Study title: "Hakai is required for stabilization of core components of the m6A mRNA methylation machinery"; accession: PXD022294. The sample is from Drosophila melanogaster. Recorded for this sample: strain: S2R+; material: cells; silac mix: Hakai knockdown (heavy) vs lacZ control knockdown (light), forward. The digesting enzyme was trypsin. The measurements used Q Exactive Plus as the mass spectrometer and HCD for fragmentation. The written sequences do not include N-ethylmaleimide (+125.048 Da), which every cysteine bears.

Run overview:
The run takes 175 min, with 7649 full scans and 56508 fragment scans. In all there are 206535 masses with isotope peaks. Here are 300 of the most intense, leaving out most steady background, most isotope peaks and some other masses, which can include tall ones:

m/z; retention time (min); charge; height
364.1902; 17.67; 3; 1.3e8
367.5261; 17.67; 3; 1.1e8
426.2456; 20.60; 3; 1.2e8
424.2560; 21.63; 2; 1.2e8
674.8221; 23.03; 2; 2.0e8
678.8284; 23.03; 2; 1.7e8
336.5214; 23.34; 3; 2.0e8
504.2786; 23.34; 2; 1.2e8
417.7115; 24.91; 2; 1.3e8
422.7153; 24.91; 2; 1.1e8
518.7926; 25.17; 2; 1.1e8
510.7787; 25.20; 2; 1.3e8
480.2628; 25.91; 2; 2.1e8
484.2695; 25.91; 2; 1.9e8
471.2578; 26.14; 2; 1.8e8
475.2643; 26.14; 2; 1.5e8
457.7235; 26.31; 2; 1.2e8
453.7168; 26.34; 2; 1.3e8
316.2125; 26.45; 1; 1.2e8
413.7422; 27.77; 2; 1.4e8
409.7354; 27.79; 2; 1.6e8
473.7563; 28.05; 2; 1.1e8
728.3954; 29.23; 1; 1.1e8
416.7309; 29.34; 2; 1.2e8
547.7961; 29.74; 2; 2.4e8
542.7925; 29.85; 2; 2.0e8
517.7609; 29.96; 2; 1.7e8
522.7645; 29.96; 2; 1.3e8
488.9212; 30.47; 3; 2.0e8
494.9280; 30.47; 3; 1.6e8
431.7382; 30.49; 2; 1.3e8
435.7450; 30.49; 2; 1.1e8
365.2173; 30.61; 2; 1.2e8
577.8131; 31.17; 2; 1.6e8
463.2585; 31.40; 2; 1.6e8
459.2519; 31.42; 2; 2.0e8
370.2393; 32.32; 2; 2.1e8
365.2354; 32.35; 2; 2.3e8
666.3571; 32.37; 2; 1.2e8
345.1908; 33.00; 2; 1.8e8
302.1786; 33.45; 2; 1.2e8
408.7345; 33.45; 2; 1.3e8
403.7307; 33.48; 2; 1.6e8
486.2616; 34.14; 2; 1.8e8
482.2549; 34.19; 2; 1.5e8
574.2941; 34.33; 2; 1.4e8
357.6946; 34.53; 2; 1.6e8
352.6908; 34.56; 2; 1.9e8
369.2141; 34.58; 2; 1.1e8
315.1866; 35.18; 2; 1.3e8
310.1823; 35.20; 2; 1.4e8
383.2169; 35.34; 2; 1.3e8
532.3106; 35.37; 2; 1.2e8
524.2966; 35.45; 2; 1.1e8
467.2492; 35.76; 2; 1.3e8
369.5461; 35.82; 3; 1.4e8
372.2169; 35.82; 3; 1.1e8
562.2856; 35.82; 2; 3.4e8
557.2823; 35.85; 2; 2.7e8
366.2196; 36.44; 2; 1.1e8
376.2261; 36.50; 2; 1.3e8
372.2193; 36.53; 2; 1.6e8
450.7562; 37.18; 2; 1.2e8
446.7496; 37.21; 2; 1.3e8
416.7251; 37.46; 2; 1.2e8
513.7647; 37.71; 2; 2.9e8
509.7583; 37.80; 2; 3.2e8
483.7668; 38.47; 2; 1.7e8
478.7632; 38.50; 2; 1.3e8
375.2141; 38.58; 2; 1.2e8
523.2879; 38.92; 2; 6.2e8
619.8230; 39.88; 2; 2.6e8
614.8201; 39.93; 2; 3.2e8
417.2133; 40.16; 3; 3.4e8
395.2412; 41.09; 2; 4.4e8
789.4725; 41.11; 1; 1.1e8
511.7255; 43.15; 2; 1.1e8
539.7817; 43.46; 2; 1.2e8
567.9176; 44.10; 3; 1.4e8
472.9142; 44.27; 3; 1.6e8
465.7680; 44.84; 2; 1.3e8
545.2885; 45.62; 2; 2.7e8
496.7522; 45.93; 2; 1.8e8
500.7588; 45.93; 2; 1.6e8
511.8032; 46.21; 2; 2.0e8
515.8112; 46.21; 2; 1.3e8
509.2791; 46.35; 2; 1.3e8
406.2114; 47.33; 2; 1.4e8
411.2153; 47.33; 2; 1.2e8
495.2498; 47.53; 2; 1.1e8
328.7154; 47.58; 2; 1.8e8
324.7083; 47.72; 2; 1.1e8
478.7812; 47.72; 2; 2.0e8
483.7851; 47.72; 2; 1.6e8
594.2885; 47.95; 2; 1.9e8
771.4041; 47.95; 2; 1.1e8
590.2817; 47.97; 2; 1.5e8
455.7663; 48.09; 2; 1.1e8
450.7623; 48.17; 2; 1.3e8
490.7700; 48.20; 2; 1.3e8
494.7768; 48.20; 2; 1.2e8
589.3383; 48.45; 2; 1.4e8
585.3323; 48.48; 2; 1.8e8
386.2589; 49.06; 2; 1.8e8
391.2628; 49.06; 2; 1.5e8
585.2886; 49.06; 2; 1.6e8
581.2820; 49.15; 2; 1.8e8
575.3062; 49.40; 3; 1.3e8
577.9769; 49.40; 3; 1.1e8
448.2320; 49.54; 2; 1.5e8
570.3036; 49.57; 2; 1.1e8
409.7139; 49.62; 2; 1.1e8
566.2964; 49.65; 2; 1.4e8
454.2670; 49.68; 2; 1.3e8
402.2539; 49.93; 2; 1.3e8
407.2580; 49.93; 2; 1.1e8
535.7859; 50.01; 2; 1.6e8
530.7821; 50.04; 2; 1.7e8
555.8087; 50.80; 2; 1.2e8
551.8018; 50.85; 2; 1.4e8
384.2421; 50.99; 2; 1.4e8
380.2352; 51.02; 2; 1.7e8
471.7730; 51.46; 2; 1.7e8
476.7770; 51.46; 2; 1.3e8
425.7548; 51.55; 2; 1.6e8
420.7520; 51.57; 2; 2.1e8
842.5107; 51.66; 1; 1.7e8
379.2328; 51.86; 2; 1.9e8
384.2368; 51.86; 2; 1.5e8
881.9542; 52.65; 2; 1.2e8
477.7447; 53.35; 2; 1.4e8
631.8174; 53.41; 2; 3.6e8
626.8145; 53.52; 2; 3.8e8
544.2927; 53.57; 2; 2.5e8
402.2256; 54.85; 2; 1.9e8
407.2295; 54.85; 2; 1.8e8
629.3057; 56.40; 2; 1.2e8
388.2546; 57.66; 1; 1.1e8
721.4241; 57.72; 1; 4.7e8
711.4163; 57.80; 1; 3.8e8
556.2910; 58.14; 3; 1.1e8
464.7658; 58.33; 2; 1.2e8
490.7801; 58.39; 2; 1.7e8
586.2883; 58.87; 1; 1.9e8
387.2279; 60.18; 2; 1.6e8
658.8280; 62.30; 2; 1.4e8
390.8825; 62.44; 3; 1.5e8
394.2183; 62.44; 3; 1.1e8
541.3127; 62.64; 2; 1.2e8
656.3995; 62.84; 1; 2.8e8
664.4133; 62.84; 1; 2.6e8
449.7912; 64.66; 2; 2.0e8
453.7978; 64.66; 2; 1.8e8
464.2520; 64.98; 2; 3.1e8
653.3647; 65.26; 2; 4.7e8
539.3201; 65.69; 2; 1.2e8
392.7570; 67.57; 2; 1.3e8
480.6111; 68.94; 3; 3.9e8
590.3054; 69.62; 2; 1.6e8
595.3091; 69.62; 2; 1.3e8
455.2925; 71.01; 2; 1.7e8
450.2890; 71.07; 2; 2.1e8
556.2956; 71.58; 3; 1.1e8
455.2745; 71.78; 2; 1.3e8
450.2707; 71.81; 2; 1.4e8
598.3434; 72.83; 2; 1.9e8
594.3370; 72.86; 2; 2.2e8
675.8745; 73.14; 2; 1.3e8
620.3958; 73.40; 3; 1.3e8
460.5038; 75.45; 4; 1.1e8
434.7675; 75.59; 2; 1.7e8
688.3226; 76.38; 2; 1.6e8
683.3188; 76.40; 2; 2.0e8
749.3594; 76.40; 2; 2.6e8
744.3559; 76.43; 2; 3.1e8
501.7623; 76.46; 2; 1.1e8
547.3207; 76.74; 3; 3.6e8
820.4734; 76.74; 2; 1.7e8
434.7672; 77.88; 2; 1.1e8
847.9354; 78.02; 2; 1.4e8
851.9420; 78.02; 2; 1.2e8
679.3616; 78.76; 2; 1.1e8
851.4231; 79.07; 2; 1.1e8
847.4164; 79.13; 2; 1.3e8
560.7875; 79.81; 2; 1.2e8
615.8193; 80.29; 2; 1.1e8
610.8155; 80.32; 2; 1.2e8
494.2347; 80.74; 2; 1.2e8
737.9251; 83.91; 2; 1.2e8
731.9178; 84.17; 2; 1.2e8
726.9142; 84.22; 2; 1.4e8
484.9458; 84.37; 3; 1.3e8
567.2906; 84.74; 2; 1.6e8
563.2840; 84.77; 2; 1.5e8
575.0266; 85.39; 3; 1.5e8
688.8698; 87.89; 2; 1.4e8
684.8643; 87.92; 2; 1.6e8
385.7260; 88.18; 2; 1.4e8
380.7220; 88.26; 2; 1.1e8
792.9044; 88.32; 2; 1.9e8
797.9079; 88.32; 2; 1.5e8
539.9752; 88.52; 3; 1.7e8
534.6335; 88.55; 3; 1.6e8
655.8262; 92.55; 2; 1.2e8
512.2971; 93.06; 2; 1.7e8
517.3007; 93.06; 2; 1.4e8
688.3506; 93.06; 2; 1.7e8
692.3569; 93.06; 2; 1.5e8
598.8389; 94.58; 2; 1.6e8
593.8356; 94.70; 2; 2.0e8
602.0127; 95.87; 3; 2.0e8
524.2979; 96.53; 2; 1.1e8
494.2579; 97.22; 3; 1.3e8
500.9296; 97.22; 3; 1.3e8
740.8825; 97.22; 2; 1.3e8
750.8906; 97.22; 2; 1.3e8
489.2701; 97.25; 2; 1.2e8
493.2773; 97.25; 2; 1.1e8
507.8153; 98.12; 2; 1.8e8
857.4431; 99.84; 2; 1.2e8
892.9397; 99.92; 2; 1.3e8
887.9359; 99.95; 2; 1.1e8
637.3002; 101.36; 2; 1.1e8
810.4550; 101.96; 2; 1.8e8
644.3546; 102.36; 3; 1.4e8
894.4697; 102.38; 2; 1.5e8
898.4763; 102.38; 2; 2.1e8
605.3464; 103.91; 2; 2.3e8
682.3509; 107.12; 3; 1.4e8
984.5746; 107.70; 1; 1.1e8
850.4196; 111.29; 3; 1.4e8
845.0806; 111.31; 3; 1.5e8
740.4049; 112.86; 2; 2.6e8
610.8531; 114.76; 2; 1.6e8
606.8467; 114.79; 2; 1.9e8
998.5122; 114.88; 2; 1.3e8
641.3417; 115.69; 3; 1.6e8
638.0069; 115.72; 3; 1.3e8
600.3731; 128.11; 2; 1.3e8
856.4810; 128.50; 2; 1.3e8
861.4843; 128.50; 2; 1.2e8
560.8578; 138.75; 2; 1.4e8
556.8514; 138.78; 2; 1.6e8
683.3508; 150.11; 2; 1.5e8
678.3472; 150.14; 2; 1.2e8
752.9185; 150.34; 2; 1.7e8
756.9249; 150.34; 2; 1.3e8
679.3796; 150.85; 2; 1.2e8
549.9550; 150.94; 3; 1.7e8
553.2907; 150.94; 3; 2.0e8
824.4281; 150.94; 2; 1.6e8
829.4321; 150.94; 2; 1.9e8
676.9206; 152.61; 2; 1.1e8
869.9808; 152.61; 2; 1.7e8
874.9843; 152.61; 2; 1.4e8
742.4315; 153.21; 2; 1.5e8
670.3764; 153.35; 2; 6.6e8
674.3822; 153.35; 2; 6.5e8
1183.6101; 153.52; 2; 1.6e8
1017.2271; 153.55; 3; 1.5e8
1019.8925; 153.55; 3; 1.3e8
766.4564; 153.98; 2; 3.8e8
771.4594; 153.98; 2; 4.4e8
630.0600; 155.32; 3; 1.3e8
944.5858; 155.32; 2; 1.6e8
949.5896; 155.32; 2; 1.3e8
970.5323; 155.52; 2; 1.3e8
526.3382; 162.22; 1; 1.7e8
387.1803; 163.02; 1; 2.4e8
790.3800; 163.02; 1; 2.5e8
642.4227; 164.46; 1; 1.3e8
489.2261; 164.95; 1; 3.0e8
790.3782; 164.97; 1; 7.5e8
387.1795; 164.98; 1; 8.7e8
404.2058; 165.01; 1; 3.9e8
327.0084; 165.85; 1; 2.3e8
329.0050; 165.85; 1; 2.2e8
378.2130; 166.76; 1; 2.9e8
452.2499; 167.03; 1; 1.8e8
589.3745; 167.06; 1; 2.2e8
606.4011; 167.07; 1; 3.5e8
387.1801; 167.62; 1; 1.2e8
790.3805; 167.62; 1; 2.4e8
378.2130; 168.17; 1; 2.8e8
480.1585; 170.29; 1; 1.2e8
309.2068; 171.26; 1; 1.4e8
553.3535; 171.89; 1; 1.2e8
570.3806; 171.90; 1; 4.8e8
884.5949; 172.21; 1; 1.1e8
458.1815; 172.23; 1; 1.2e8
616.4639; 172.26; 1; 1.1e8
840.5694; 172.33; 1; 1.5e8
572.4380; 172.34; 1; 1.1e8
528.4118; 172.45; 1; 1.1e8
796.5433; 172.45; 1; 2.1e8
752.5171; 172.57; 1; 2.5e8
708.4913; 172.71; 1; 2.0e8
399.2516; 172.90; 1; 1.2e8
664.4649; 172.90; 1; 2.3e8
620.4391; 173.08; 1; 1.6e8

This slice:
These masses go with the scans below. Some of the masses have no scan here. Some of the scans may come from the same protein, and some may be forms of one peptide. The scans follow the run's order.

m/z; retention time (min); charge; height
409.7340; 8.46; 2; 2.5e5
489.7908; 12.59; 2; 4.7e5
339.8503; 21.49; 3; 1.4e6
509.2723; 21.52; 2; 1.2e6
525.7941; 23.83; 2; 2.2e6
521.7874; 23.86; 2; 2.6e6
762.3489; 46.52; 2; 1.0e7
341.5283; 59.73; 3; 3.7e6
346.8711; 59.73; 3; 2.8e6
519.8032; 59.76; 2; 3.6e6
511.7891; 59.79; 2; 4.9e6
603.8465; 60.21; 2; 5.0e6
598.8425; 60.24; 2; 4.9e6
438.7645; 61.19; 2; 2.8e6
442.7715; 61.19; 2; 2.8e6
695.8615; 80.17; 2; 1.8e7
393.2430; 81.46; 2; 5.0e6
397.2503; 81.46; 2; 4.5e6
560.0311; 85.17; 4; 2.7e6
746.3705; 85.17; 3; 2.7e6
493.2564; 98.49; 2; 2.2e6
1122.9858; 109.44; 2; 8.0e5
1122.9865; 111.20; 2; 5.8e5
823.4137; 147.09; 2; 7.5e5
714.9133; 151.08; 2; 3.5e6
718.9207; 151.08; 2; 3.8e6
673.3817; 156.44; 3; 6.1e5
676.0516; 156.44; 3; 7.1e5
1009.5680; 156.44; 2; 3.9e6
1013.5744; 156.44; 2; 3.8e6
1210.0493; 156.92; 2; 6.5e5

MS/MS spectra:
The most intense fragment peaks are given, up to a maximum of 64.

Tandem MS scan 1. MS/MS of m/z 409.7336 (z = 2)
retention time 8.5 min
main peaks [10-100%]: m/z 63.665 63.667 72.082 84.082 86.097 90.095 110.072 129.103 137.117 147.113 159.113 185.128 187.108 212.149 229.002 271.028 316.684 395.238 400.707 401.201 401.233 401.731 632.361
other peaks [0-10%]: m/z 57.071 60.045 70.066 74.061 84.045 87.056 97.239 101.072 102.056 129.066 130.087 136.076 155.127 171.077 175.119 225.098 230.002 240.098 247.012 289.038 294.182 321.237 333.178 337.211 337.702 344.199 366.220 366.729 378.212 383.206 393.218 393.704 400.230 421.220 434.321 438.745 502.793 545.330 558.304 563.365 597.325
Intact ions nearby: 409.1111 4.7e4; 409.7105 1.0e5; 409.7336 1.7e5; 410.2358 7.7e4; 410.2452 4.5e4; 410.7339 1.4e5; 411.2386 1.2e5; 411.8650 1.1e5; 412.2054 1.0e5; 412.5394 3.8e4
Matched peaks: {"y1 +K(+8)": 155.127, "y2 +G": 212.149, "y5 +HPV": 545.330, "y6 +S": 632.361, "y6²⁺": 316.684, "y7²⁺ +V": 366.220, "b2 +SV": 187.108, "y1-H2O": 137.117, "a1": 60.045, "a2": 159.113, "internal-VSHP": 421.220, "P immonium": 70.066, "V immonium": 72.082, "H immonium": 110.072}
Best candidate: SVSHPVGK(+8) - 95%

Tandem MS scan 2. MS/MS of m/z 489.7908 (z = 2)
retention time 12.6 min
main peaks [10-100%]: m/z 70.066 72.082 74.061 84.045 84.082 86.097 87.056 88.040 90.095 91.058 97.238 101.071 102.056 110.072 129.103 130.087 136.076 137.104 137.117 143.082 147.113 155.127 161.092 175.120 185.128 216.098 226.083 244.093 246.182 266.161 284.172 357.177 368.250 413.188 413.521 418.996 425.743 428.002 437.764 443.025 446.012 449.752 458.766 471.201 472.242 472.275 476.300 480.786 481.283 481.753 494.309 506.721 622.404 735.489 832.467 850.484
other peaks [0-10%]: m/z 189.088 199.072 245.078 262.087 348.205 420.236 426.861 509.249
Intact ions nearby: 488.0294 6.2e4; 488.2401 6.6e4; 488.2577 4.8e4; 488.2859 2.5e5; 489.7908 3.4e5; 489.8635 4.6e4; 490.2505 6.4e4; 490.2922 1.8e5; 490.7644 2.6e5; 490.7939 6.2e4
Matched peaks: {"y1 +K": 147.113, "y2 +H": 284.172, "y4 +PI": 494.309, "y5 +K": 622.404, "y6 +L": 735.489, "y6²⁺": 368.250, "b2 +NE": 244.093, "b3 +L": 357.177, "b6²⁺ +KPI": 348.205, "b7 +H": 832.467, "y1-H2O": 129.103, "y1-NH3": 130.087, "y2-H2O": 266.161, "y4-H2O": 476.300, "b2-H2O": 226.083, "a1": 87.056, "a2": 216.098, "precursor-H2O²⁺": 480.786, "precursor-NH3²⁺": 481.283, "P immonium": 70.066, "E-H2O immonium": 84.045, "K-NH3 immonium": 84.082, "L/I immonium": 86.097, "E immonium": 102.056, "H immonium": 110.072}
Best candidate: NELKPIHK - 80%

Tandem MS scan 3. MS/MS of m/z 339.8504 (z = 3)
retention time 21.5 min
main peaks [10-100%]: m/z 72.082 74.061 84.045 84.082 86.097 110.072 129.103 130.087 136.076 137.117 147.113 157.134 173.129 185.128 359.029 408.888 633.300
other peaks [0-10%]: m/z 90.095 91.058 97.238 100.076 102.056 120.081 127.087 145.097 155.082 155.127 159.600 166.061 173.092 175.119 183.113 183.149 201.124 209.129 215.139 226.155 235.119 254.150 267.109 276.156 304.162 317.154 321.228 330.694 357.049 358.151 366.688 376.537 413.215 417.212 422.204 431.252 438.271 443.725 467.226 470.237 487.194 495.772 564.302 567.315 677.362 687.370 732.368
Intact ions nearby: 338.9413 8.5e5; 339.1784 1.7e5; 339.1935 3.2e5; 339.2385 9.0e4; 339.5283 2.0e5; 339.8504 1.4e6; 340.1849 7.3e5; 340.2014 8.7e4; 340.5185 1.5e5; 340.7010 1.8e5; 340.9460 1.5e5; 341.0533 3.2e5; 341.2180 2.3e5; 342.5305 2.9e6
Matched peaks: {"y1 +K": 147.113, "y1²⁺": 74.061, "y2 +E": 276.156, "y3 +H": 413.215, "y4 +G": 470.237, "y5 +Y": 633.300, "y5²⁺": 317.154, "y6 +V": 732.368, "y6²⁺": 366.688, "y7²⁺ +T": 417.212, "b2 +LA": 185.128, "y1-H2O": 129.103, "y1-NH3": 130.087, "y8-H2O²⁺": 443.725, "a2": 157.134, "internal-AT-CO": 145.097, "internal-AT-H2O": 155.082, "internal-AT": 173.092, "internal-TV-CO": 173.129, "internal-TV-H2O": 183.113, "internal-TV": 201.124, "internal-HE": 267.109, "internal-YGH": 358.151, "internal-YGHE": 487.194, "V immonium": 72.082, "E-H2O immonium": 84.045, "K-NH3 immonium": 84.082, "L/I immonium": 86.097, "E immonium": 102.056, "H immonium": 110.072, "Y immonium": 136.076}
Best candidate: LATVYGHEK - 99%

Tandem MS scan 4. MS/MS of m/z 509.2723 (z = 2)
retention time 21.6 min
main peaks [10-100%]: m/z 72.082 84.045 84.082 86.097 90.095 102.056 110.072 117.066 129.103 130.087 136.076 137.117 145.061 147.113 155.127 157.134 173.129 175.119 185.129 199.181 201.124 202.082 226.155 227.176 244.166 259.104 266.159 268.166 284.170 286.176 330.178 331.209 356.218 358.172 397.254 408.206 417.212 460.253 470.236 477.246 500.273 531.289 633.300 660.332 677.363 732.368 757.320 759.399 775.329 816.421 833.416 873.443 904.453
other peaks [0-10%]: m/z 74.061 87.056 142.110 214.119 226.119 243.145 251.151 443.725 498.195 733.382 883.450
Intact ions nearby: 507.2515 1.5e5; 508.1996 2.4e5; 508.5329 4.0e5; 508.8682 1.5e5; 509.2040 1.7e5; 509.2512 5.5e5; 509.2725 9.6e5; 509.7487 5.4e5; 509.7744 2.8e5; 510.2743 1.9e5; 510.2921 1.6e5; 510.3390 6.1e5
The same neutral mass as scan 3, in a different charge state and at about the same time. Recurring here: scan 3's b2, y1, y4, y5, y6 and y7²⁺.
Matched peaks: {"y1 +K": 147.113, "y4 +GHE": 470.236, "y5 +Y": 633.300, "y6 +V": 732.368, "y7 +T": 833.416, "y7²⁺": 417.212, "y8 +A": 904.453, "b2 +LA": 185.129, "b3 +T": 286.176, "y1-H2O": 129.103, "y1-NH3": 130.087, "y6-NH3²⁺": 358.172, "y7-H2O²⁺": 408.206, "y8-H2O²⁺": 443.725, "b3-H2O": 268.166, "a2": 157.134, "precursor-H2O²⁺": 500.273, "V immonium": 72.082, "T immonium": 74.061, "E-H2O immonium": 84.045, "K-NH3 immonium": 84.082, "L/I immonium": 86.097, "E immonium": 102.056, "H immonium": 110.072, "Y immonium": 136.076}
Best candidate: LATVYGHEK - 90%; else LATVYGEHK - 5%
The peaks leave doubt about the order of one residue pair.

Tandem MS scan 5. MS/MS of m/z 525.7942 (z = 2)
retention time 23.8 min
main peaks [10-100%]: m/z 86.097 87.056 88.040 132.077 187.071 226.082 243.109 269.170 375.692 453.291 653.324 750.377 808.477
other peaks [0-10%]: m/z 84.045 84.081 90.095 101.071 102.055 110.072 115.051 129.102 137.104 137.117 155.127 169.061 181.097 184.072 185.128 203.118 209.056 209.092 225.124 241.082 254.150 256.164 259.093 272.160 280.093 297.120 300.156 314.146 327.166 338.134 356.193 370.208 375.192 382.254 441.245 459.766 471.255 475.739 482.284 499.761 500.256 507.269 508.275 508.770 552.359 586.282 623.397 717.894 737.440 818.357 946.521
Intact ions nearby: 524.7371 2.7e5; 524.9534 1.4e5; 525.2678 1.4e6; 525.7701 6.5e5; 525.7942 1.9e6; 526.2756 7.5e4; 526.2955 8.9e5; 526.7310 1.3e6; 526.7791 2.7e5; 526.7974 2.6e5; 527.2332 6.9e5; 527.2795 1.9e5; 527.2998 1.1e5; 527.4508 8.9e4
Matched peaks: {"y1 +K(+8)": 155.127, "y2 +N": 269.170, "y3 +I": 382.254, "y4 +A": 453.291, "y5 +V": 552.359, "y6 +A": 623.397, "y7 +N": 737.440, "y8 +A": 808.477, "b2 +NQ": 243.109, "b3 +A": 314.146, "y1-H2O": 137.117, "b2-NH3": 226.082, "b3-NH3": 297.120, "a1": 87.056, "internal-ANAV": 356.193, "Q-NH3 immonium": 84.045, "L/I immonium": 86.097, "Q immonium": 101.071}
Best candidate: NQANAVAINK(+8) - 99%

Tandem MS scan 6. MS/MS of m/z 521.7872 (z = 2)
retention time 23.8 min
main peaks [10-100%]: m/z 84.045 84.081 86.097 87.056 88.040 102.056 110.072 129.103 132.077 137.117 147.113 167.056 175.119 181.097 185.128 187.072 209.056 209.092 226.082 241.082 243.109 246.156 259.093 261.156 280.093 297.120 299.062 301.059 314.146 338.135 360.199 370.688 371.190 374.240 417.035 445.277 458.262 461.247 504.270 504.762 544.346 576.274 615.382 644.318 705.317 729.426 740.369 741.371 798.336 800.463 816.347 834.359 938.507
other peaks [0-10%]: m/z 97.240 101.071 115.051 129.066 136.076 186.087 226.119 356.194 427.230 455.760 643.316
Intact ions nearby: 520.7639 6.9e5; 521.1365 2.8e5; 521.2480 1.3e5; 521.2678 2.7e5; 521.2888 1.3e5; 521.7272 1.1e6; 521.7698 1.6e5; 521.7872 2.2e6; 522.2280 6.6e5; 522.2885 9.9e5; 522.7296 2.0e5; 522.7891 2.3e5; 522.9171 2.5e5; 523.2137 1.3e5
Relative to scan 5, the neutral mass is about 8.01 Da lighter. The peaks in common include that scan's b2 and b3. Shifted by that mass: that scan's y1 to 147.113, y2 to 261.156, y3 to 374.240, y4 to 445.277, y5 to 544.346.
Matched peaks: {"y1 +K": 147.113, "y2 +N": 261.156, "y3 +I": 374.240, "y4 +A": 445.277, "y5 +V": 544.346, "y6 +A": 615.382, "y7 +N": 729.426, "y8 +A": 800.463, "b2 +NQ": 243.109, "b3 +A": 314.146, "y1-H2O": 129.103, "b2-NH3": 226.082, "b3-NH3": 297.120, "a1": 87.056, "internal-ANAV": 356.194, "Q-NH3 immonium": 84.045, "K-NH3 immonium": 84.081, "L/I immonium": 86.097, "Q immonium": 101.071}
Best candidate: NQANAVAINK - 99%

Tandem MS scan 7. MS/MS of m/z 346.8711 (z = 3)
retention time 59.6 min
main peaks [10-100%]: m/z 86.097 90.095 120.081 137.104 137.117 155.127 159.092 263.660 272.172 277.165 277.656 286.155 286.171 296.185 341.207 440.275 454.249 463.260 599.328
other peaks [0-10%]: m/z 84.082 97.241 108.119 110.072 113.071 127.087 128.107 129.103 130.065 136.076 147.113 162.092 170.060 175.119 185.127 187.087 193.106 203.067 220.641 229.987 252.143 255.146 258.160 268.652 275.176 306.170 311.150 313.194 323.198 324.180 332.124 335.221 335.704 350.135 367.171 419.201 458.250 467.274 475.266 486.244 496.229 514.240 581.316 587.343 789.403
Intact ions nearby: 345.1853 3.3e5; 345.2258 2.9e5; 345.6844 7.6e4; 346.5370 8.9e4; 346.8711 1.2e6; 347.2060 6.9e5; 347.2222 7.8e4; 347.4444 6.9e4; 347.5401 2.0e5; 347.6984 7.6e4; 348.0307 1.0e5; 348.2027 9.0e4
Matched peaks: {"y1 +K(+8)": 155.127, "y2 +W": 341.207, "y3 +V": 440.275, "y3²⁺": 220.641, "y4 +F": 587.343, "y6 +DS": 789.403, "y7²⁺ +K(+8)": 463.260, "b5": 599.328, "y1-H2O": 137.117, "y2-H2O": 323.198, "y2-NH3": 324.180, "b5-H2O": 581.316, "internal-DS": 203.067, "internal-K(+8)D": 252.143, "internal-VW-CO": 258.160, "internal-VW": 286.155, "internal-DSF-H2O": 332.124, "internal-DSF": 350.135, "internal-K(+8)DSF": 486.244, "L/I immonium": 86.097, "F immonium": 120.081, "W immonium": 159.092}
Best candidate: IK(+8)DSFVWK(+8) - 99%

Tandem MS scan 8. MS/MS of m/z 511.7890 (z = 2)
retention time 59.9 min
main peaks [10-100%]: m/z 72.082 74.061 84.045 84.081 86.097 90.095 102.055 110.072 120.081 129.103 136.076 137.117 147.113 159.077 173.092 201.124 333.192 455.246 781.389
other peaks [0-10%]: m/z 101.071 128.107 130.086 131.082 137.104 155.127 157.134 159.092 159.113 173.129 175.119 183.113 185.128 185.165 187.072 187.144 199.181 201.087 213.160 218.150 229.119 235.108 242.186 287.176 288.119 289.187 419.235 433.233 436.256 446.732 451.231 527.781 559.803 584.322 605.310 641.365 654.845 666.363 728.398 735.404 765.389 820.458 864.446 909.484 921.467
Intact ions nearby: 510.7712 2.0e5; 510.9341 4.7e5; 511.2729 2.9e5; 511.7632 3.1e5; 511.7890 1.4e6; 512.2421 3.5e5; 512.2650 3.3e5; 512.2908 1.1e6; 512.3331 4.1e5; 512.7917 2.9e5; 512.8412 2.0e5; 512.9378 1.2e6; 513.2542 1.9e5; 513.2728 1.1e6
Matched peaks: {"y1 +K": 147.113, "y2 +W": 333.192, "y5 +SFV": 666.363, "y6 +D": 781.389, "y7 +K": 909.484, "y7²⁺": 455.246, "b2 +IK": 242.186, "y1-H2O": 129.103, "y1-NH3": 130.086, "y7-NH3²⁺": 446.732, "V immonium": 72.082, "K-NH3 immonium": 84.081, "L/I immonium": 86.097, "F immonium": 120.081, "W immonium": 159.092}
Best candidate: IKDSFVWK - 95%

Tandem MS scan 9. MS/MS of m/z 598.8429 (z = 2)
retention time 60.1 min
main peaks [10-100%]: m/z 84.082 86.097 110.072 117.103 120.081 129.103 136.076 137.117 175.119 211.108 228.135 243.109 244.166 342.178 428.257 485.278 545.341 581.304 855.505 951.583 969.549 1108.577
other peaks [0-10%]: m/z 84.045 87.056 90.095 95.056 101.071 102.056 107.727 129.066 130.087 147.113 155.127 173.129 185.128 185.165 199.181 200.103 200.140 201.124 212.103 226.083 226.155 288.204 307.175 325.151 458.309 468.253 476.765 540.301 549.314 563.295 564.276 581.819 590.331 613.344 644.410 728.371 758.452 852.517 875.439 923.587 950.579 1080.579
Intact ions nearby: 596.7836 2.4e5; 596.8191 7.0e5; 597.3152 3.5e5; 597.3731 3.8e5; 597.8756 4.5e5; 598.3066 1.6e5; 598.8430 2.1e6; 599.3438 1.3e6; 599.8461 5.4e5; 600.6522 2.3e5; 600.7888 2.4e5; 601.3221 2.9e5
Matched peaks: {"y1 +R": 175.119, "y2 +I": 288.204, "y4 +AV": 458.309, "y5 +S": 545.341, "y6 +V": 644.410, "y7 +N": 758.452, "y8 +P": 855.505, "y8²⁺": 428.257, "y9 +N": 969.549, "y9²⁺": 485.278, "b2 +VQ": 228.135, "b3 +N": 342.178, "y9-NH3²⁺": 476.765, "y10-NH3": 1080.579, "y10-H2O²⁺": 540.301, "b2-NH3": 211.108, "b3-NH3": 325.151, "a2": 200.140, "precursor-NH3²⁺": 590.331, "internal-NP": 212.103, "internal-QN": 243.109, "Q-NH3 immonium": 84.045, "L/I immonium": 86.097, "N immonium": 87.056, "Q immonium": 101.071}
Best candidate: VQNPNVSAVIR - 99%

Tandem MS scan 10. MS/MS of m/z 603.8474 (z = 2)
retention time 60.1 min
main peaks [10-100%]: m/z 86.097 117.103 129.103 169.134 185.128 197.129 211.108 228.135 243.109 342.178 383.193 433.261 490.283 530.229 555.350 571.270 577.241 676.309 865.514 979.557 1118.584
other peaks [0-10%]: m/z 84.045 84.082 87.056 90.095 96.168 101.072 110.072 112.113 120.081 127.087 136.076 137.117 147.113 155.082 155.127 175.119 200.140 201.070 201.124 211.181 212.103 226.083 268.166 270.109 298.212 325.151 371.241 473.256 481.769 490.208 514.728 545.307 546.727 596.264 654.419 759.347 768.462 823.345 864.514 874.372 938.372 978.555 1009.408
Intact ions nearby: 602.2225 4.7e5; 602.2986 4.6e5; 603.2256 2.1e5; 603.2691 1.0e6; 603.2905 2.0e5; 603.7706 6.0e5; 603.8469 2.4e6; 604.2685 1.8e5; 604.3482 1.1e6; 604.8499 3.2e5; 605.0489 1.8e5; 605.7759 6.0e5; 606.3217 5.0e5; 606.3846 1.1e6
Compared with scan 9, the neutral mass is about 10.01 Da heavier. Shared peaks include that scan's b2 and b3. Shifted by that mass: that scan's y1 to 185.128, y2 to 298.212, y5 to 555.350, y6 to 654.419, y7 to 768.462.
Matched peaks: {"y1 +R(+10)": 185.128, "y2 +I": 298.212, "y5 +SAV": 555.350, "y6 +V": 654.419, "y7 +N": 768.462, "y8 +P": 865.514, "y8²⁺": 433.261, "y9 +N": 979.557, "y9²⁺": 490.283, "b2 +VQ": 228.135, "b3 +N": 342.178, "y9-NH3²⁺": 481.769, "y10-H2O²⁺": 545.307, "b2-NH3": 211.108, "b3-NH3": 325.151, "a2": 200.140, "internal-NP": 212.103, "internal-QN": 243.109, "Q-NH3 immonium": 84.045, "L/I immonium": 86.097, "N immonium": 87.056, "Q immonium": 101.072}
Best candidate: VQNPNVSAVIR(+10) - 99%

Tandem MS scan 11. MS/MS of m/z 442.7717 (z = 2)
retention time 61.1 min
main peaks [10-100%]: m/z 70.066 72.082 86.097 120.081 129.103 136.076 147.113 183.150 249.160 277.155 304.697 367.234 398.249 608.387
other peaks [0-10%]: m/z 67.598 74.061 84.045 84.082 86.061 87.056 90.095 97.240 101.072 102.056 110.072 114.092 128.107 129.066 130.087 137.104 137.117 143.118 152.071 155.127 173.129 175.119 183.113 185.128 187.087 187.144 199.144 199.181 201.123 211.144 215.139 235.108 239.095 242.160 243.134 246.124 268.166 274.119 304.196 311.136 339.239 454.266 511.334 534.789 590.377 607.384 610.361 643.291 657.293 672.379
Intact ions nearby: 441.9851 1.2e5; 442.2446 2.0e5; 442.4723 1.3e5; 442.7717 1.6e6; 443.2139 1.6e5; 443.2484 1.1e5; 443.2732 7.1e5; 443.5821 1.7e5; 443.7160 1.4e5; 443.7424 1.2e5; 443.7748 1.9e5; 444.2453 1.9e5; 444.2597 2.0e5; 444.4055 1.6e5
Matched peaks: {"y1 +K(+8)": 155.127, "y2 +S": 242.160, "y4 +GV": 398.249, "y5 +I": 511.334, "y6 +P": 608.387, "y6²⁺": 304.697, "b2 +YL": 277.155, "y1-H2O": 137.117, "y6-H2O": 590.377, "a2": 249.160, "internal-LP-CO": 183.150, "internal-LP": 211.144, "internal-PIG": 268.166, "internal-PIGV": 367.234, "internal-PIGVS": 454.266, "P immonium": 70.066, "V immonium": 72.082, "L/I immonium": 86.097, "Y immonium": 136.076}
Best candidate: YLPIGVSK(+8) - 98%

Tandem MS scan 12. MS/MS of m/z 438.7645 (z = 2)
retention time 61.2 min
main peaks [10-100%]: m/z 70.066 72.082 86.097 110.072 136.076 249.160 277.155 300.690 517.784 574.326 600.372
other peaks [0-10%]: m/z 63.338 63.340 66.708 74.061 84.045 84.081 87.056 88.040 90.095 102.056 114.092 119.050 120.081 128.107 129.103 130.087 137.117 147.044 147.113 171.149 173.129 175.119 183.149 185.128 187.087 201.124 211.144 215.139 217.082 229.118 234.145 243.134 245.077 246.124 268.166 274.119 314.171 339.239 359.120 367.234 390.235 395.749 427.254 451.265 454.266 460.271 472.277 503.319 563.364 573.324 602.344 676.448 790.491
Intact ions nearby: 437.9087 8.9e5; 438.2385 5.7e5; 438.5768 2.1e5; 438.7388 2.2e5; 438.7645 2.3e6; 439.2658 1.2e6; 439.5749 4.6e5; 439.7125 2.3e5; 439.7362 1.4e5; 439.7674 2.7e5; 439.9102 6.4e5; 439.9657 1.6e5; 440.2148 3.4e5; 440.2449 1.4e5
Relative to scan 11, the neutral mass is about 8.01 Da lighter. Shared peaks include scan 11's b2. Shifted by that mass: scan 11's y1 to 147.113, y2 to 234.145, y4 to 390.235, y5 to 503.319, y6 to 600.372.
Matched peaks: {"y1 +K": 147.113, "y2 +S": 234.145, "y4 +GV": 390.235, "y5 +I": 503.319, "y6 +P": 600.372, "y6²⁺": 300.690, "b2 +YL": 277.155, "y1-H2O": 129.103, "y1-NH3": 130.087, "a2": 249.160, "internal-LP-CO": 183.149, "internal-LP": 211.144, "internal-PIG": 268.166, "internal-PIGV": 367.234, "internal-PIGVS": 454.266, "P immonium": 70.066, "V immonium": 72.082, "K-NH3 immonium": 84.081, "L/I immonium": 86.097, "Y immonium": 136.076}
Best candidate: YLPIGVSK - 75%

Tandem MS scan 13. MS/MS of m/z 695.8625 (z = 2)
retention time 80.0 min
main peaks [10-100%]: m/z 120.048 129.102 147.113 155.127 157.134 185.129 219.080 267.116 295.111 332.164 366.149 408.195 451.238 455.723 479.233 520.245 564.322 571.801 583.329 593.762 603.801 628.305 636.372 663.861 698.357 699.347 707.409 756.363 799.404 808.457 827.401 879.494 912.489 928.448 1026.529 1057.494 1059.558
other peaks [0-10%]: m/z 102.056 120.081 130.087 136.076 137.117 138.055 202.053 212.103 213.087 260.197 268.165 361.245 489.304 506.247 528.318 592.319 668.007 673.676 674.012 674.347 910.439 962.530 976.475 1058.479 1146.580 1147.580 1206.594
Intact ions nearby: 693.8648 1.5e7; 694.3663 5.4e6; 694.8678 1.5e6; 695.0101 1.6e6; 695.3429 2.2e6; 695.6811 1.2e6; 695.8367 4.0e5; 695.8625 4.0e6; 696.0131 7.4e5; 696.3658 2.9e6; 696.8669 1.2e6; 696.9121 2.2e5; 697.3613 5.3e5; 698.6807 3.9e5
Matched peaks: none
Best candidate: no peptide assigned

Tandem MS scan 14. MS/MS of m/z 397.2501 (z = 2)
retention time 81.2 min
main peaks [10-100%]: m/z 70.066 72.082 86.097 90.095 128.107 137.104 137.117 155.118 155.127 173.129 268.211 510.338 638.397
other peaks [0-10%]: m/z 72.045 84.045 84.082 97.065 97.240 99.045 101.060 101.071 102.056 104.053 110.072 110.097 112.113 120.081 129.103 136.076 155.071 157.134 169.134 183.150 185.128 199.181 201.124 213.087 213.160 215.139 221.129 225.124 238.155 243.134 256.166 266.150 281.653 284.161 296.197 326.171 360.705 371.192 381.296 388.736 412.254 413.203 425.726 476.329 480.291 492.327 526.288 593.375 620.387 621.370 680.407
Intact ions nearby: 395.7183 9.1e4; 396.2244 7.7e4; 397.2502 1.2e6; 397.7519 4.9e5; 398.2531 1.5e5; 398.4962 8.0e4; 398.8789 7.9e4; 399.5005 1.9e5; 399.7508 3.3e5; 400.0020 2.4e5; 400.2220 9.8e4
Matched peaks: {"y1 +K(+8)": 155.127, "y2 +L": 268.211, "y3 +L": 381.296, "y4 +E": 510.338, "b3 +SPV": 284.161, "b4 +E": 413.203, "b5 +L": 526.288, "y1-H2O": 137.117, "y4-H2O": 492.327, "b3-H2O": 266.150, "a3": 256.166, "precursor-NH3²⁺": 388.736, "internal-EL-CO": 215.139, "internal-EL-H2O": 225.124, "internal-EL": 243.134, "internal-PVE": 326.171, "P immonium": 70.066, "V immonium": 72.082, "E-H2O immonium": 84.045, "L/I immonium": 86.097, "E immonium": 102.056}
Best candidate: SPVELLK(+8) - 45%; else SPVELIK(+8) - 45%
The I/L forms fit the peaks equally well.

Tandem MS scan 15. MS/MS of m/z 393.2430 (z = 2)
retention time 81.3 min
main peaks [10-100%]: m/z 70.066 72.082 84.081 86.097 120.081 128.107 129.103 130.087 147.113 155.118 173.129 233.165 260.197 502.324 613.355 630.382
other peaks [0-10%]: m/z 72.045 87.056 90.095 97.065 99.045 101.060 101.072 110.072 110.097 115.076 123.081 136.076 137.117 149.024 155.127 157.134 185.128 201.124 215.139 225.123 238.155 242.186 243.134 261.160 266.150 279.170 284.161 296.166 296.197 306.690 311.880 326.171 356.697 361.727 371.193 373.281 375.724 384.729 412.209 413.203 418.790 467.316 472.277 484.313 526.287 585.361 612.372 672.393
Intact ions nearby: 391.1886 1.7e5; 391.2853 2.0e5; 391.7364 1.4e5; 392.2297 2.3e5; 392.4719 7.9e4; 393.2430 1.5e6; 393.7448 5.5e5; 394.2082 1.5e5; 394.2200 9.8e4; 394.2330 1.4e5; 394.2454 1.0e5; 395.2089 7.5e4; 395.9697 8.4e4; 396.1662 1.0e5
Matched peaks: {"y1 +K": 147.113, "y2 +L": 260.197, "y3 +L": 373.281, "y4 +E": 502.324, "b3 +SPV": 284.161, "b4 +E": 413.203, "b5 +L": 526.287, "y1-H2O": 129.103, "y1-NH3": 130.087, "y2-H2O": 242.186, "y4-H2O": 484.313, "b3-H2O": 266.150, "precursor-NH3²⁺": 384.729, "internal-PVE": 326.171, "P immonium": 70.066, "V immonium": 72.082, "K-NH3 immonium": 84.081, "L/I immonium": 86.097}
Best candidate: SPVELLK - 20%; else SPVELIK - 20%
The I/L forms fit the peaks equally well.

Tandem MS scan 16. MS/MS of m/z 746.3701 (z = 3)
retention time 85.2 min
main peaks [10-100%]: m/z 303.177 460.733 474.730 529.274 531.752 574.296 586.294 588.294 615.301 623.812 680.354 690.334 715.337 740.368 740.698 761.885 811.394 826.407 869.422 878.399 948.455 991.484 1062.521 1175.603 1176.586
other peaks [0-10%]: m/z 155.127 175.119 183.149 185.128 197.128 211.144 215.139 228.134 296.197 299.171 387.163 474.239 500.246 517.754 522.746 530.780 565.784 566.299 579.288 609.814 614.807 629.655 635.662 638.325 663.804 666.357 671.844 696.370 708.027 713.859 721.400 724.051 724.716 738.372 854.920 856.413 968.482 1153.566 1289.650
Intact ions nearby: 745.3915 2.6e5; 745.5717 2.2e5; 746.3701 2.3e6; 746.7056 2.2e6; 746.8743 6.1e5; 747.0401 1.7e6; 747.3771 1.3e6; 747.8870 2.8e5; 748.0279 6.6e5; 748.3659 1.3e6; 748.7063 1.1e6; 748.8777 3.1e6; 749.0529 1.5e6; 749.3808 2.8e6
Matched peaks: {"y1 +R": 175.119, "y2 +Q": 303.177, "y4 +PE": 529.274, "y5 +G": 586.294, "y6 +E": 715.337, "y7 +Y": 878.399, "y8 +L": 991.484, "y9 +A": 1062.521, "y11 +NL": 1289.650, "y12²⁺ +H": 713.859, "y18³⁺": 708.027, "b3 +DDR": 387.163, "b4 +I": 500.246, "b6 +PV": 696.370, "b7 +D": 811.394, "b8 +H": 948.455, "b8²⁺": 474.730, "b9²⁺ +N": 531.752, "b10²⁺ +L": 588.294, "b11²⁺ +A": 623.812, "b12²⁺ +L": 680.354, "b13²⁺ +Y": 761.885, "b14²⁺ +E": 826.407, "b15²⁺ +G": 854.920, "b5-H2O": 579.288, "b9-H2O²⁺": 522.746, "b11-H2O²⁺": 614.807, "b11-NH3²⁺": 615.301, "b12-NH3²⁺": 671.844, "precursor-H2O³⁺": 740.368, "precursor-NH3³⁺": 740.698, "internal-IP-CO": 183.149, "internal-LA": 185.128, "internal-PV": 197.128, "internal-IP": 211.144, "internal-NL": 228.134, "internal-NLA": 299.171}
Best candidate: DDRIPVDHNLALYEGPEQR - 99%

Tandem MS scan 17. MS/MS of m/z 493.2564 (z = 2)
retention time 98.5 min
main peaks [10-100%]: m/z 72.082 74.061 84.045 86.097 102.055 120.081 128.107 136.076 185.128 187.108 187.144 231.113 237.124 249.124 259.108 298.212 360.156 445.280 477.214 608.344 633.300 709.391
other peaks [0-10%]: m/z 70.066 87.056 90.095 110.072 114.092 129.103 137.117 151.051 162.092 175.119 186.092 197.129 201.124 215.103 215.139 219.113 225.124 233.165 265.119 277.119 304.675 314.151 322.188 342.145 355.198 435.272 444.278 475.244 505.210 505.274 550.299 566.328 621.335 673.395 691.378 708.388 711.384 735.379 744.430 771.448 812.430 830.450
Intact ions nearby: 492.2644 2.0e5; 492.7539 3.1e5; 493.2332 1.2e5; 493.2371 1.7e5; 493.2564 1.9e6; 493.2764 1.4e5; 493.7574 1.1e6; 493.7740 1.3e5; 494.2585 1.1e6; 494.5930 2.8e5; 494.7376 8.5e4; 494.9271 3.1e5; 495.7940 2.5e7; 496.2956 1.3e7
Matched peaks: {"y1 +R(+10)": 185.128, "y2 +L": 298.212, "y3 +F": 445.280, "y4 +Y": 608.344, "y4²⁺": 304.675, "y5 +T": 709.391, "y5²⁺": 355.198, "b2 +EF": 277.119, "y5-H2O": 691.378, "b2-H2O": 259.108, "b3-H2O": 360.156, "a1": 102.055, "a2": 249.124, "internal-TY-CO": 237.124, "internal-TY": 265.119, "T immonium": 74.061, "E-H2O immonium": 84.045, "L/I immonium": 86.097, "F immonium": 120.081, "Y immonium": 136.076}
Best candidate: EFTYFLR(+10) - 99%

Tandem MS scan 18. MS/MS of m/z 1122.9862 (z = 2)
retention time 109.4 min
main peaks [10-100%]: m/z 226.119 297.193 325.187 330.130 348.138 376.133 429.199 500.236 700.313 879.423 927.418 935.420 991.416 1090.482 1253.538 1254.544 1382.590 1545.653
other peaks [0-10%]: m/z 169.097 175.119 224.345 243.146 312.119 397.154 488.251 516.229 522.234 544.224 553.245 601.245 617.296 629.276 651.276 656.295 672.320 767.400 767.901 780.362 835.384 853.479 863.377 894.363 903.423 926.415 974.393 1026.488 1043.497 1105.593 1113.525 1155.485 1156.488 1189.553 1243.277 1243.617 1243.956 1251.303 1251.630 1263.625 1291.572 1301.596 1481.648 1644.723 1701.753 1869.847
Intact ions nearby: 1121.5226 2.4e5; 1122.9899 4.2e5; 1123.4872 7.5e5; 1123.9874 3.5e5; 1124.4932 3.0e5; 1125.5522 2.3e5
Matched peaks: {"y5": 522.234, "y6 +E": 651.276, "y8 +NE": 894.363, "y9 +P": 991.416, "y10 +V": 1090.482, "y11 +Y": 1253.538, "y12 +E": 1382.590, "y13 +Y": 1545.653, "y14 +V": 1644.723, "y15 +G": 1701.753, "y17 +PA": 1869.847, "y17²⁺": 935.420, "b2 +FC": 376.133, "b4 +PA": 544.224, "b5 +G": 601.245, "b6 +V": 700.313, "b7 +Y": 863.377, "b9 +EY": 1155.485, "b10 +V": 1254.544, "y9-CH4SO": 927.418, "y10-CH4SO": 1026.488, "y11-CH4SO": 1189.553, "y13-CH4SO": 1481.648, "y17-CH4SO²⁺": 903.423, "y17-H2O²⁺": 926.415, "a2": 348.138, "a4": 516.229, "a6": 672.320, "a7": 835.384, "internal-PA": 169.097, "internal-PAG": 226.119, "internal-PAGV": 325.187, "internal-CPA": 397.154, "internal-PAGVY": 488.251, "internal-PAGVYE": 617.296, "b9 isotope": 1156.488}
Best candidate: FCPAGVYEYVPNEEGGNM(ox)K - 99%

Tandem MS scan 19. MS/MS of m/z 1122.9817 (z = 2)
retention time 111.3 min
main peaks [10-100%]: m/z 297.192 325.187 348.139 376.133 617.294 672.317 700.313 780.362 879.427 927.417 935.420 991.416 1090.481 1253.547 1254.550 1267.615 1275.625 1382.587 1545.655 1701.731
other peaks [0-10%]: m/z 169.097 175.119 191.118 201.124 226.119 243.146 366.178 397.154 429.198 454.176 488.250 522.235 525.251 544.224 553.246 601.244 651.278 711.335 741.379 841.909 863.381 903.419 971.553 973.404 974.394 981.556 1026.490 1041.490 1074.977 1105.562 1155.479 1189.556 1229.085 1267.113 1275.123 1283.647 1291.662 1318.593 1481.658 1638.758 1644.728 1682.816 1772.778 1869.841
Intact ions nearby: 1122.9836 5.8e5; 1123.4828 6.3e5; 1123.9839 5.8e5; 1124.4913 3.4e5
Same precursor as scan 18, but 2 min later. The peaks in common include scan 18's y10, y11, y12, y13, y14, y15, y17 and y17²⁺.
Matched peaks: {"y5": 522.235, "y6 +E": 651.278, "y9 +PNE": 991.416, "y10 +V": 1090.481, "y11 +Y": 1253.547, "y12 +E": 1382.587, "y13 +Y": 1545.655, "y14 +V": 1644.728, "y15 +G": 1701.731, "y16 +A": 1772.778, "y17 +P": 1869.841, "y17²⁺": 935.420, "b2 +FC": 376.133, "b4 +PA": 544.224, "b5 +G": 601.244, "b6 +V": 700.313, "b7 +Y": 863.381, "b9 +EY": 1155.479, "b10 +V": 1254.550, "y9-CH4SO": 927.417, "y9-H2O": 973.404, "y10-CH4SO": 1026.490, "y11-CH4SO": 1189.556, "y12-CH4SO": 1318.593, "y13-CH4SO": 1481.658, "y17-CH4SO²⁺": 903.419, "a2": 348.139, "a6": 672.317, "internal-PA": 169.097, "internal-PAG": 226.119, "internal-PAGV": 325.187, "internal-CPA": 397.154, "internal-CPAG": 454.176, "internal-PAGVY": 488.250, "internal-PAGVYE": 617.294}
Best candidate: FCPAGVYEYVPNEEGGNM(ox)K - 99%

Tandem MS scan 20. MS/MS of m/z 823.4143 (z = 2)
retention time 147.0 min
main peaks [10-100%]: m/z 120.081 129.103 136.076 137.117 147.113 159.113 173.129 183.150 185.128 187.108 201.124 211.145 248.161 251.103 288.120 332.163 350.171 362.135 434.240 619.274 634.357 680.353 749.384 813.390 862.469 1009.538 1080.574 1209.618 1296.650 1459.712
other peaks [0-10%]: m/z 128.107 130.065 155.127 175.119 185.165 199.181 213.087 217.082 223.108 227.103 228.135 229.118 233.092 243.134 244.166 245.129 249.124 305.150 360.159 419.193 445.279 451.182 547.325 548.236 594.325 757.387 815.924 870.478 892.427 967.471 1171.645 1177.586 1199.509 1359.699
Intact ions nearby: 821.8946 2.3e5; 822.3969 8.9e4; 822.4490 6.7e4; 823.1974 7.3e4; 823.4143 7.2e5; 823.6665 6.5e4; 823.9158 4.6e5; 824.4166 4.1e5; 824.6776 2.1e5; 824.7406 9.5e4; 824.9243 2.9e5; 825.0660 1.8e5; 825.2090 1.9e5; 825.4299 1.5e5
Matched peaks: {"y1 +K": 147.113, "y2 +T": 248.161, "y3 +W": 434.240, "y4 +L": 547.325, "y5 +S": 634.357, "y6 +D": 749.384, "y7 +L": 862.469, "y8 +F": 1009.538, "y9 +A": 1080.574, "y10 +E": 1209.618, "y11 +S": 1296.650, "y12 +Y": 1459.712, "b2 +SV": 187.108, "b3 +Y": 350.171, "y1-H2O": 129.103, "b3-H2O": 332.163, "b4-H2O": 419.193, "b5-H2O": 548.236, "b6-H2O": 619.274, "a2": 159.113, "internal-SL-CO": 173.129, "internal-SL": 201.124, "internal-SE": 217.082, "internal-YS-CO": 223.108, "internal-LD": 229.118, "internal-YS-H2O": 233.092, "internal-YS": 251.103, "internal-SEA": 288.120, "internal-YSEA": 451.182, "F immonium": 120.081, "Y immonium": 136.076}
Best candidate: SVYSEAFLDSLWTK - 99%

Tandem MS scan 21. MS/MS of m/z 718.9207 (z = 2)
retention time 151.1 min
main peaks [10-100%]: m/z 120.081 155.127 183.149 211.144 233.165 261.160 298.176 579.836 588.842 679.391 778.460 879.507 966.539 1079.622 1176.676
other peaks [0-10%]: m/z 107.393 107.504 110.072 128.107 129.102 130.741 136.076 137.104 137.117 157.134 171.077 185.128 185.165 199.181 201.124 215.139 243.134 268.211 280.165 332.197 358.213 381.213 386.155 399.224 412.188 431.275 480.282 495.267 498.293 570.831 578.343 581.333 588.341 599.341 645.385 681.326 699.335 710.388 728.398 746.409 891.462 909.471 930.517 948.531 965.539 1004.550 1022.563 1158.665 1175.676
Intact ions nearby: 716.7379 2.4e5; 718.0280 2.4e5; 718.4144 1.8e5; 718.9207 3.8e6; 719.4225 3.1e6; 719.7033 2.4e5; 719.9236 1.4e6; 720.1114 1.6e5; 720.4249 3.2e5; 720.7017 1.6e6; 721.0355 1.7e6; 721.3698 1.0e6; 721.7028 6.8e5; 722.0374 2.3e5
Matched peaks: {"y1 +K(+8)": 155.127, "y2 +L": 268.211, "y3 +Y": 431.275, "y4 +F": 578.343, "y5 +T": 679.391, "y6 +V": 778.460, "y7 +T": 879.507, "y8 +S": 966.539, "y9 +L": 1079.622, "y10 +P": 1176.676, "y10²⁺": 588.842, "y11²⁺ +L": 645.385, "b2 +FL": 261.160, "b3 +P": 358.213, "y1-H2O": 137.117, "y8-H2O": 948.531, "y10-H2O": 1158.665, "y10-H2O²⁺": 579.836, "a2": 233.165, "internal-LP-CO": 183.149, "internal-LS": 201.124, "internal-LP": 211.144, "internal-PLS-H2O": 280.165, "internal-PLS": 298.176, "internal-PLST": 399.224, "internal-TFY": 412.188, "internal-PLSTV": 498.293, "internal-PLSTVT": 599.341, "F immonium": 120.081, "Y immonium": 136.076}
Best candidate: FLPLSTVTFYLK(+8) - 99%

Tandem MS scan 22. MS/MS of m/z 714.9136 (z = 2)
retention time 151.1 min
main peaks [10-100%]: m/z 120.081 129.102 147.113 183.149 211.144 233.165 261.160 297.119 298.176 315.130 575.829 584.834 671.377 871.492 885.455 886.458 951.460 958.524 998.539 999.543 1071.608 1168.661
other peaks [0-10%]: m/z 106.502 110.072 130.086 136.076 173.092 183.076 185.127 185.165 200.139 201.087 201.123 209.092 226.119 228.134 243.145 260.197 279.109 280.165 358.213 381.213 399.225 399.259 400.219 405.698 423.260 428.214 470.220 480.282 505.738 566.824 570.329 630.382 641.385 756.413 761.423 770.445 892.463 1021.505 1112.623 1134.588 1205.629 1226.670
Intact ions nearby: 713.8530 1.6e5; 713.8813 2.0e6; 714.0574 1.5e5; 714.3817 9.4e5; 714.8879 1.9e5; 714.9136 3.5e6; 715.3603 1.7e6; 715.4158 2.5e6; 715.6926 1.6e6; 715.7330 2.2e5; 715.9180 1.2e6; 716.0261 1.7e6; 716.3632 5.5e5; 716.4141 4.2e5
Against scan 21, this peptide measures about 8.01 Da lighter. Shared peaks include that scan's b2 and b3. Moved by the same mass: scan 21's y1 to 147.113, y2 to 260.197, y3 to 423.260, y4 to 570.329, y5 to 671.377.
Matched peaks: {"y1 +K": 147.113, "y2 +L": 260.197, "y3 +Y": 423.260, "y4 +F": 570.329, "y5 +T": 671.377, "y6 +V": 770.445, "y7 +T": 871.492, "y8 +S": 958.524, "y9 +L": 1071.608, "y10 +P": 1168.661, "y10²⁺": 584.834, "b2 +FL": 261.160, "b3 +P": 358.213, "y1-H2O": 129.102, "y1-NH3": 130.086, "y10-H2O²⁺": 575.829, "a2": 233.165, "internal-LP-CO": 183.149, "internal-LS": 201.123, "internal-LP": 211.144, "internal-PLS-H2O": 280.165, "internal-PLS": 298.176, "internal-PLST": 399.225, "F immonium": 120.081, "Y immonium": 136.076}
Best candidate: FLPLSTVTFYLK - 99%
Probably co-isolated: KNPDAFHEAIEMMLQLEK (3+, m/z 715.36): b2 243.145, y5 630.382, y6 761.423, y7 892.463, y8 1021.505, y9 1134.588, y10 1205.629

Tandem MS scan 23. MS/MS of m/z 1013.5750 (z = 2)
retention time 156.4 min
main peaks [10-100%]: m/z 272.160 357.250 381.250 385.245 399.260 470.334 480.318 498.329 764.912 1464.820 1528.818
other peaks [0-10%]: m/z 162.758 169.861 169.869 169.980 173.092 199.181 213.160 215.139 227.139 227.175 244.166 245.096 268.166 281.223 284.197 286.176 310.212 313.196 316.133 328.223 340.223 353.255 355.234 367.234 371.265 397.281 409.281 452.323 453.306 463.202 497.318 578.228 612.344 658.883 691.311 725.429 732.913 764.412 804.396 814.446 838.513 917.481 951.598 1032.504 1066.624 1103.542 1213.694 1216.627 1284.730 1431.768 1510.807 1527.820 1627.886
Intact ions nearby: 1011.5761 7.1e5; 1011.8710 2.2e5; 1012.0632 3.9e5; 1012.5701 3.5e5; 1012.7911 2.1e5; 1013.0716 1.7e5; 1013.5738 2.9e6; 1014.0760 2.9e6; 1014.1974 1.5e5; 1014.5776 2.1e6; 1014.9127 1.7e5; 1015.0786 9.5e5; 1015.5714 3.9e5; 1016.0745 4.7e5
Matched peaks: {"y3 +SAK(+8)": 313.196, "y5 +AI": 497.318, "y6 +D": 612.344, "y7 +I": 725.429, "y8 +I": 838.513, "y9 +I": 951.598, "y10 +D": 1066.624, "y11 +F": 1213.694, "y12 +A": 1284.730, "y13 +M(ox)": 1431.768, "y14 +P": 1528.818, "y14²⁺": 764.912, "y15 +V": 1627.886, "y15²⁺": 814.446, "b2 +IL": 227.175, "b3 +T": 328.223, "b4 +A": 399.260, "b5 +V": 498.329, "y14-CH4SO": 1464.820, "y14-H2O": 1510.807, "y14-CH4SO²⁺": 732.913, "b3-H2O": 310.212, "b4-H2O": 381.250, "b5-H2O": 480.318, "a2": 199.181, "a4": 371.265, "a5": 470.334, "internal-TA": 173.092, "internal-LT": 215.139, "internal-PM(ox)": 245.096, "internal-AVP": 268.166, "internal-TAV": 272.160, "internal-LTA": 286.176, "internal-PM(ox)A": 316.133, "internal-LTAV": 385.245, "internal-PM(ox)AF": 463.202, "internal-PM(ox)AFD": 578.228, "internal-PM(ox)AFDI": 691.311}
Best candidate: ILTAVPM(ox)AFDIIIDAISAK(+8) - 99%

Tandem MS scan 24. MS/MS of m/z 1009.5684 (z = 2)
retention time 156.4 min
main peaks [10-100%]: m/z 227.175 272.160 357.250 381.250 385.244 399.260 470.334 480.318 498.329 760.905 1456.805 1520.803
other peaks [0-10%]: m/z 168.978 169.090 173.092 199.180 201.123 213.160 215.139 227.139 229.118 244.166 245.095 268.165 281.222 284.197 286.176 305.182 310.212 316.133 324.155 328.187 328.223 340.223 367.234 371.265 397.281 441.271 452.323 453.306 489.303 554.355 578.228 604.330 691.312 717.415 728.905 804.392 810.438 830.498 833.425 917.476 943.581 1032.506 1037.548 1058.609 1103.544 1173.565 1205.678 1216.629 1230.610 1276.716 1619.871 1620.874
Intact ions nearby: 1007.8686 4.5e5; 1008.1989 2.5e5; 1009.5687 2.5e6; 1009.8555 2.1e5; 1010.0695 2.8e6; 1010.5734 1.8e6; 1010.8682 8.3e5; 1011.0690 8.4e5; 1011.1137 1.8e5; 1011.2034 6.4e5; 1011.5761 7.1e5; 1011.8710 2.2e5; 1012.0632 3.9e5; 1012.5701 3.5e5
Relative to scan 23, the neutral mass is about 8.01 Da lighter. Recurring here: that scan's b2, b3, b4 and b5. Moved by the same mass: that scan's y3 to 305.182, y5 to 489.303, y6 to 604.330, y7 to 717.415, y8 to 830.498.
Matched peaks: {"y3 +SAK": 305.182, "y5 +AI": 489.303, "y6 +D": 604.330, "y7 +I": 717.415, "y8 +I": 830.498, "y9 +I": 943.581, "y10 +D": 1058.609, "y11 +F": 1205.678, "y12 +A": 1276.716, "y14 +PM(ox)": 1520.803, "y14²⁺": 760.905, "y15 +V": 1619.871, "y15²⁺": 810.438, "b2 +IL": 227.175, "b3 +T": 328.223, "b4 +A": 399.260, "b5 +V": 498.329, "y2-NH3": 201.123, "y14-CH4SO": 1456.805, "y14-CH4SO²⁺": 728.905, "b3-H2O": 310.212, "b4-H2O": 381.250, "b5-H2O": 480.318, "a2": 199.180, "a4": 371.265, "a5": 470.334, "internal-TA": 173.092, "internal-LT": 215.139, "internal-DI": 229.118, "internal-PM(ox)": 245.095, "internal-AVP": 268.165, "internal-TAV": 272.160, "internal-LTA": 286.176, "internal-PM(ox)A": 316.133, "internal-LTAV": 385.244, "internal-PM(ox)AFD": 578.228, "internal-PM(ox)AFDI": 691.312, "y15 isotope": 1620.874}
Best candidate: ILTAVPM(ox)AFDIIIDAISAK - 99%

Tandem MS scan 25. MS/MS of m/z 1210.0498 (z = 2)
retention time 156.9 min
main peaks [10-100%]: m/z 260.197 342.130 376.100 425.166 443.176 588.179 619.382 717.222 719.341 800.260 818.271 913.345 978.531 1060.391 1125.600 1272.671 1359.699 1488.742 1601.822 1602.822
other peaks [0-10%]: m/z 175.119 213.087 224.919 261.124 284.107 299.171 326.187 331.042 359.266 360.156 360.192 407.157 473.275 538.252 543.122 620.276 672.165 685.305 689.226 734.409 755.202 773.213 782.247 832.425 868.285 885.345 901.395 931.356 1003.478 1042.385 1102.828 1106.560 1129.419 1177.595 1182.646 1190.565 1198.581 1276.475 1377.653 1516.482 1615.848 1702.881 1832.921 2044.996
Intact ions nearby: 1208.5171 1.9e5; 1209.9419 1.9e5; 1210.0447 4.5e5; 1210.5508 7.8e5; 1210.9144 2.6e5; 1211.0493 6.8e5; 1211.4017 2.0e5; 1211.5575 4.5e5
Matched peaks: {"y2 +LK": 260.197, "y3 +V": 359.266, "y5 +PY": 619.382, "y6 +D": 734.409, "y8 +PF": 978.531, "y9 +F": 1125.600, "y10 +F": 1272.671, "y11 +S": 1359.699, "y12 +E": 1488.742, "y13 +L": 1601.822, "y14 +T": 1702.881, "b2 +CM(ox)": 376.100, "b4 +PD": 588.179, "b5 +E": 717.222, "b6 +T": 818.271, "b7 +L": 931.356, "b8 +E": 1060.391, "b6-H2O": 800.260, "b7-H2O": 913.345, "b8-H2O": 1042.385, "b9-H2O": 1129.419, "a5": 689.226, "internal-PD": 213.087, "internal-PY": 261.124, "internal-PDE": 342.130, "internal-PFD": 360.156, "internal-PYV": 360.192, "internal-PDET": 443.176, "internal-PYVL": 473.275, "internal-PFDPY": 620.276, "internal-PDETLE": 685.305, "internal-PFDPYV": 719.341, "y13 isotope": 1602.822}
Best candidate: CM(ox)PDETLESFFPFDPYVLK - 99%

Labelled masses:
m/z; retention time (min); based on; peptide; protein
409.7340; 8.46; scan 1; SVSHPVGK(+8); Tif-IA
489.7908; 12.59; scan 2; NELKPIHK (uncertain); Tif-IA, if the peptide is right
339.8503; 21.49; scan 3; LATVYGHEK; Tif-IA
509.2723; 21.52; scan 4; LATVYGHEK; Tif-IA
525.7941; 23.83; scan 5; NQANAVAINK(+8); Tif-IA
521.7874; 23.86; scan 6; NQANAVAINK; Tif-IA
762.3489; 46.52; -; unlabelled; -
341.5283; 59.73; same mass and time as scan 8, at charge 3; IKDSFVWK; Etf-QO
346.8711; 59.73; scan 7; IK(+8)DSFVWK(+8); Etf-QO
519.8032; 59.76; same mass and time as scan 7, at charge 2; IK(+8)DSFVWK(+8); Etf-QO
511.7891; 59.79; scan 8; IKDSFVWK; Etf-QO
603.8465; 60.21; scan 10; VQNPNVSAVIR(+10); Tif-IA
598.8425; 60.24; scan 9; VQNPNVSAVIR; Tif-IA
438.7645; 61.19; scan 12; YLPIGVSK (uncertain); Tif-IA, if the peptide is right
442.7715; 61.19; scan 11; YLPIGVSK(+8); Tif-IA
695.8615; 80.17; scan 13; unlabelled; -
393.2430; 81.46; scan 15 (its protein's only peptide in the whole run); SPVELLK (only a guess); pgant10, if the peptide is right (rests on one peptide)
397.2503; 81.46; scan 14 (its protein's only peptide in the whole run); SPVELLK(+8) (I or L uncertain); pgant10 (rests on one peptide)
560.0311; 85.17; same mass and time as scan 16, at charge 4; DDRIPVDHNLALYEGPEQR; Etf-QO
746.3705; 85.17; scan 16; DDRIPVDHNLALYEGPEQR; Etf-QO
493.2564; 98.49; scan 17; EFTYFLR(+10); Tif-IA
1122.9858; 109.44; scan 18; FCPAGVYEYVPNEEGGNM(ox)K; Etf-QO
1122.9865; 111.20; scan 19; FCPAGVYEYVPNEEGGNM(ox)K; Etf-QO
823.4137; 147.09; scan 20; SVYSEAFLDSLWTK; Tif-IA
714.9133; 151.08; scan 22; FLPLSTVTFYLK; Tif-IA
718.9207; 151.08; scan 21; FLPLSTVTFYLK(+8); Tif-IA
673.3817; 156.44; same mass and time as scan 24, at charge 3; ILTAVPM(ox)AFDIIIDAISAK; Tif-IA
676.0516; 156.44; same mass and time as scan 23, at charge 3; ILTAVPM(ox)AFDIIIDAISAK(+8); Tif-IA
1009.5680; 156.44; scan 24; ILTAVPM(ox)AFDIIIDAISAK; Tif-IA
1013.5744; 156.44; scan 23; ILTAVPM(ox)AFDIIIDAISAK(+8); Tif-IA
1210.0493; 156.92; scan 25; CM(ox)PDETLESFFPFDPYVLK; Tif-IA

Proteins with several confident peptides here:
- Scans 1, 3, 4, 5, 6, 9, 10, 11, 17, 20, 21, 22, 23, 24 and 25: 10 peptides of LD10456p (Tif-IA, Q9V9M6). These scans cover residues 23-32, 61-67, 131-138, 176-194, 279-286, 353-377, 393-404 and 511-538 of its 611 residues. Scans 2 and 12 may belong here too.
- Scans 7, 8, 16, 18 and 19: 3 peptides of Electron transfer flavoprotein-ubiquinone oxidoreductase (Etf-QO, Q7JWF1). These scans cover residues 427-434 and 528-565 of its 604 residues.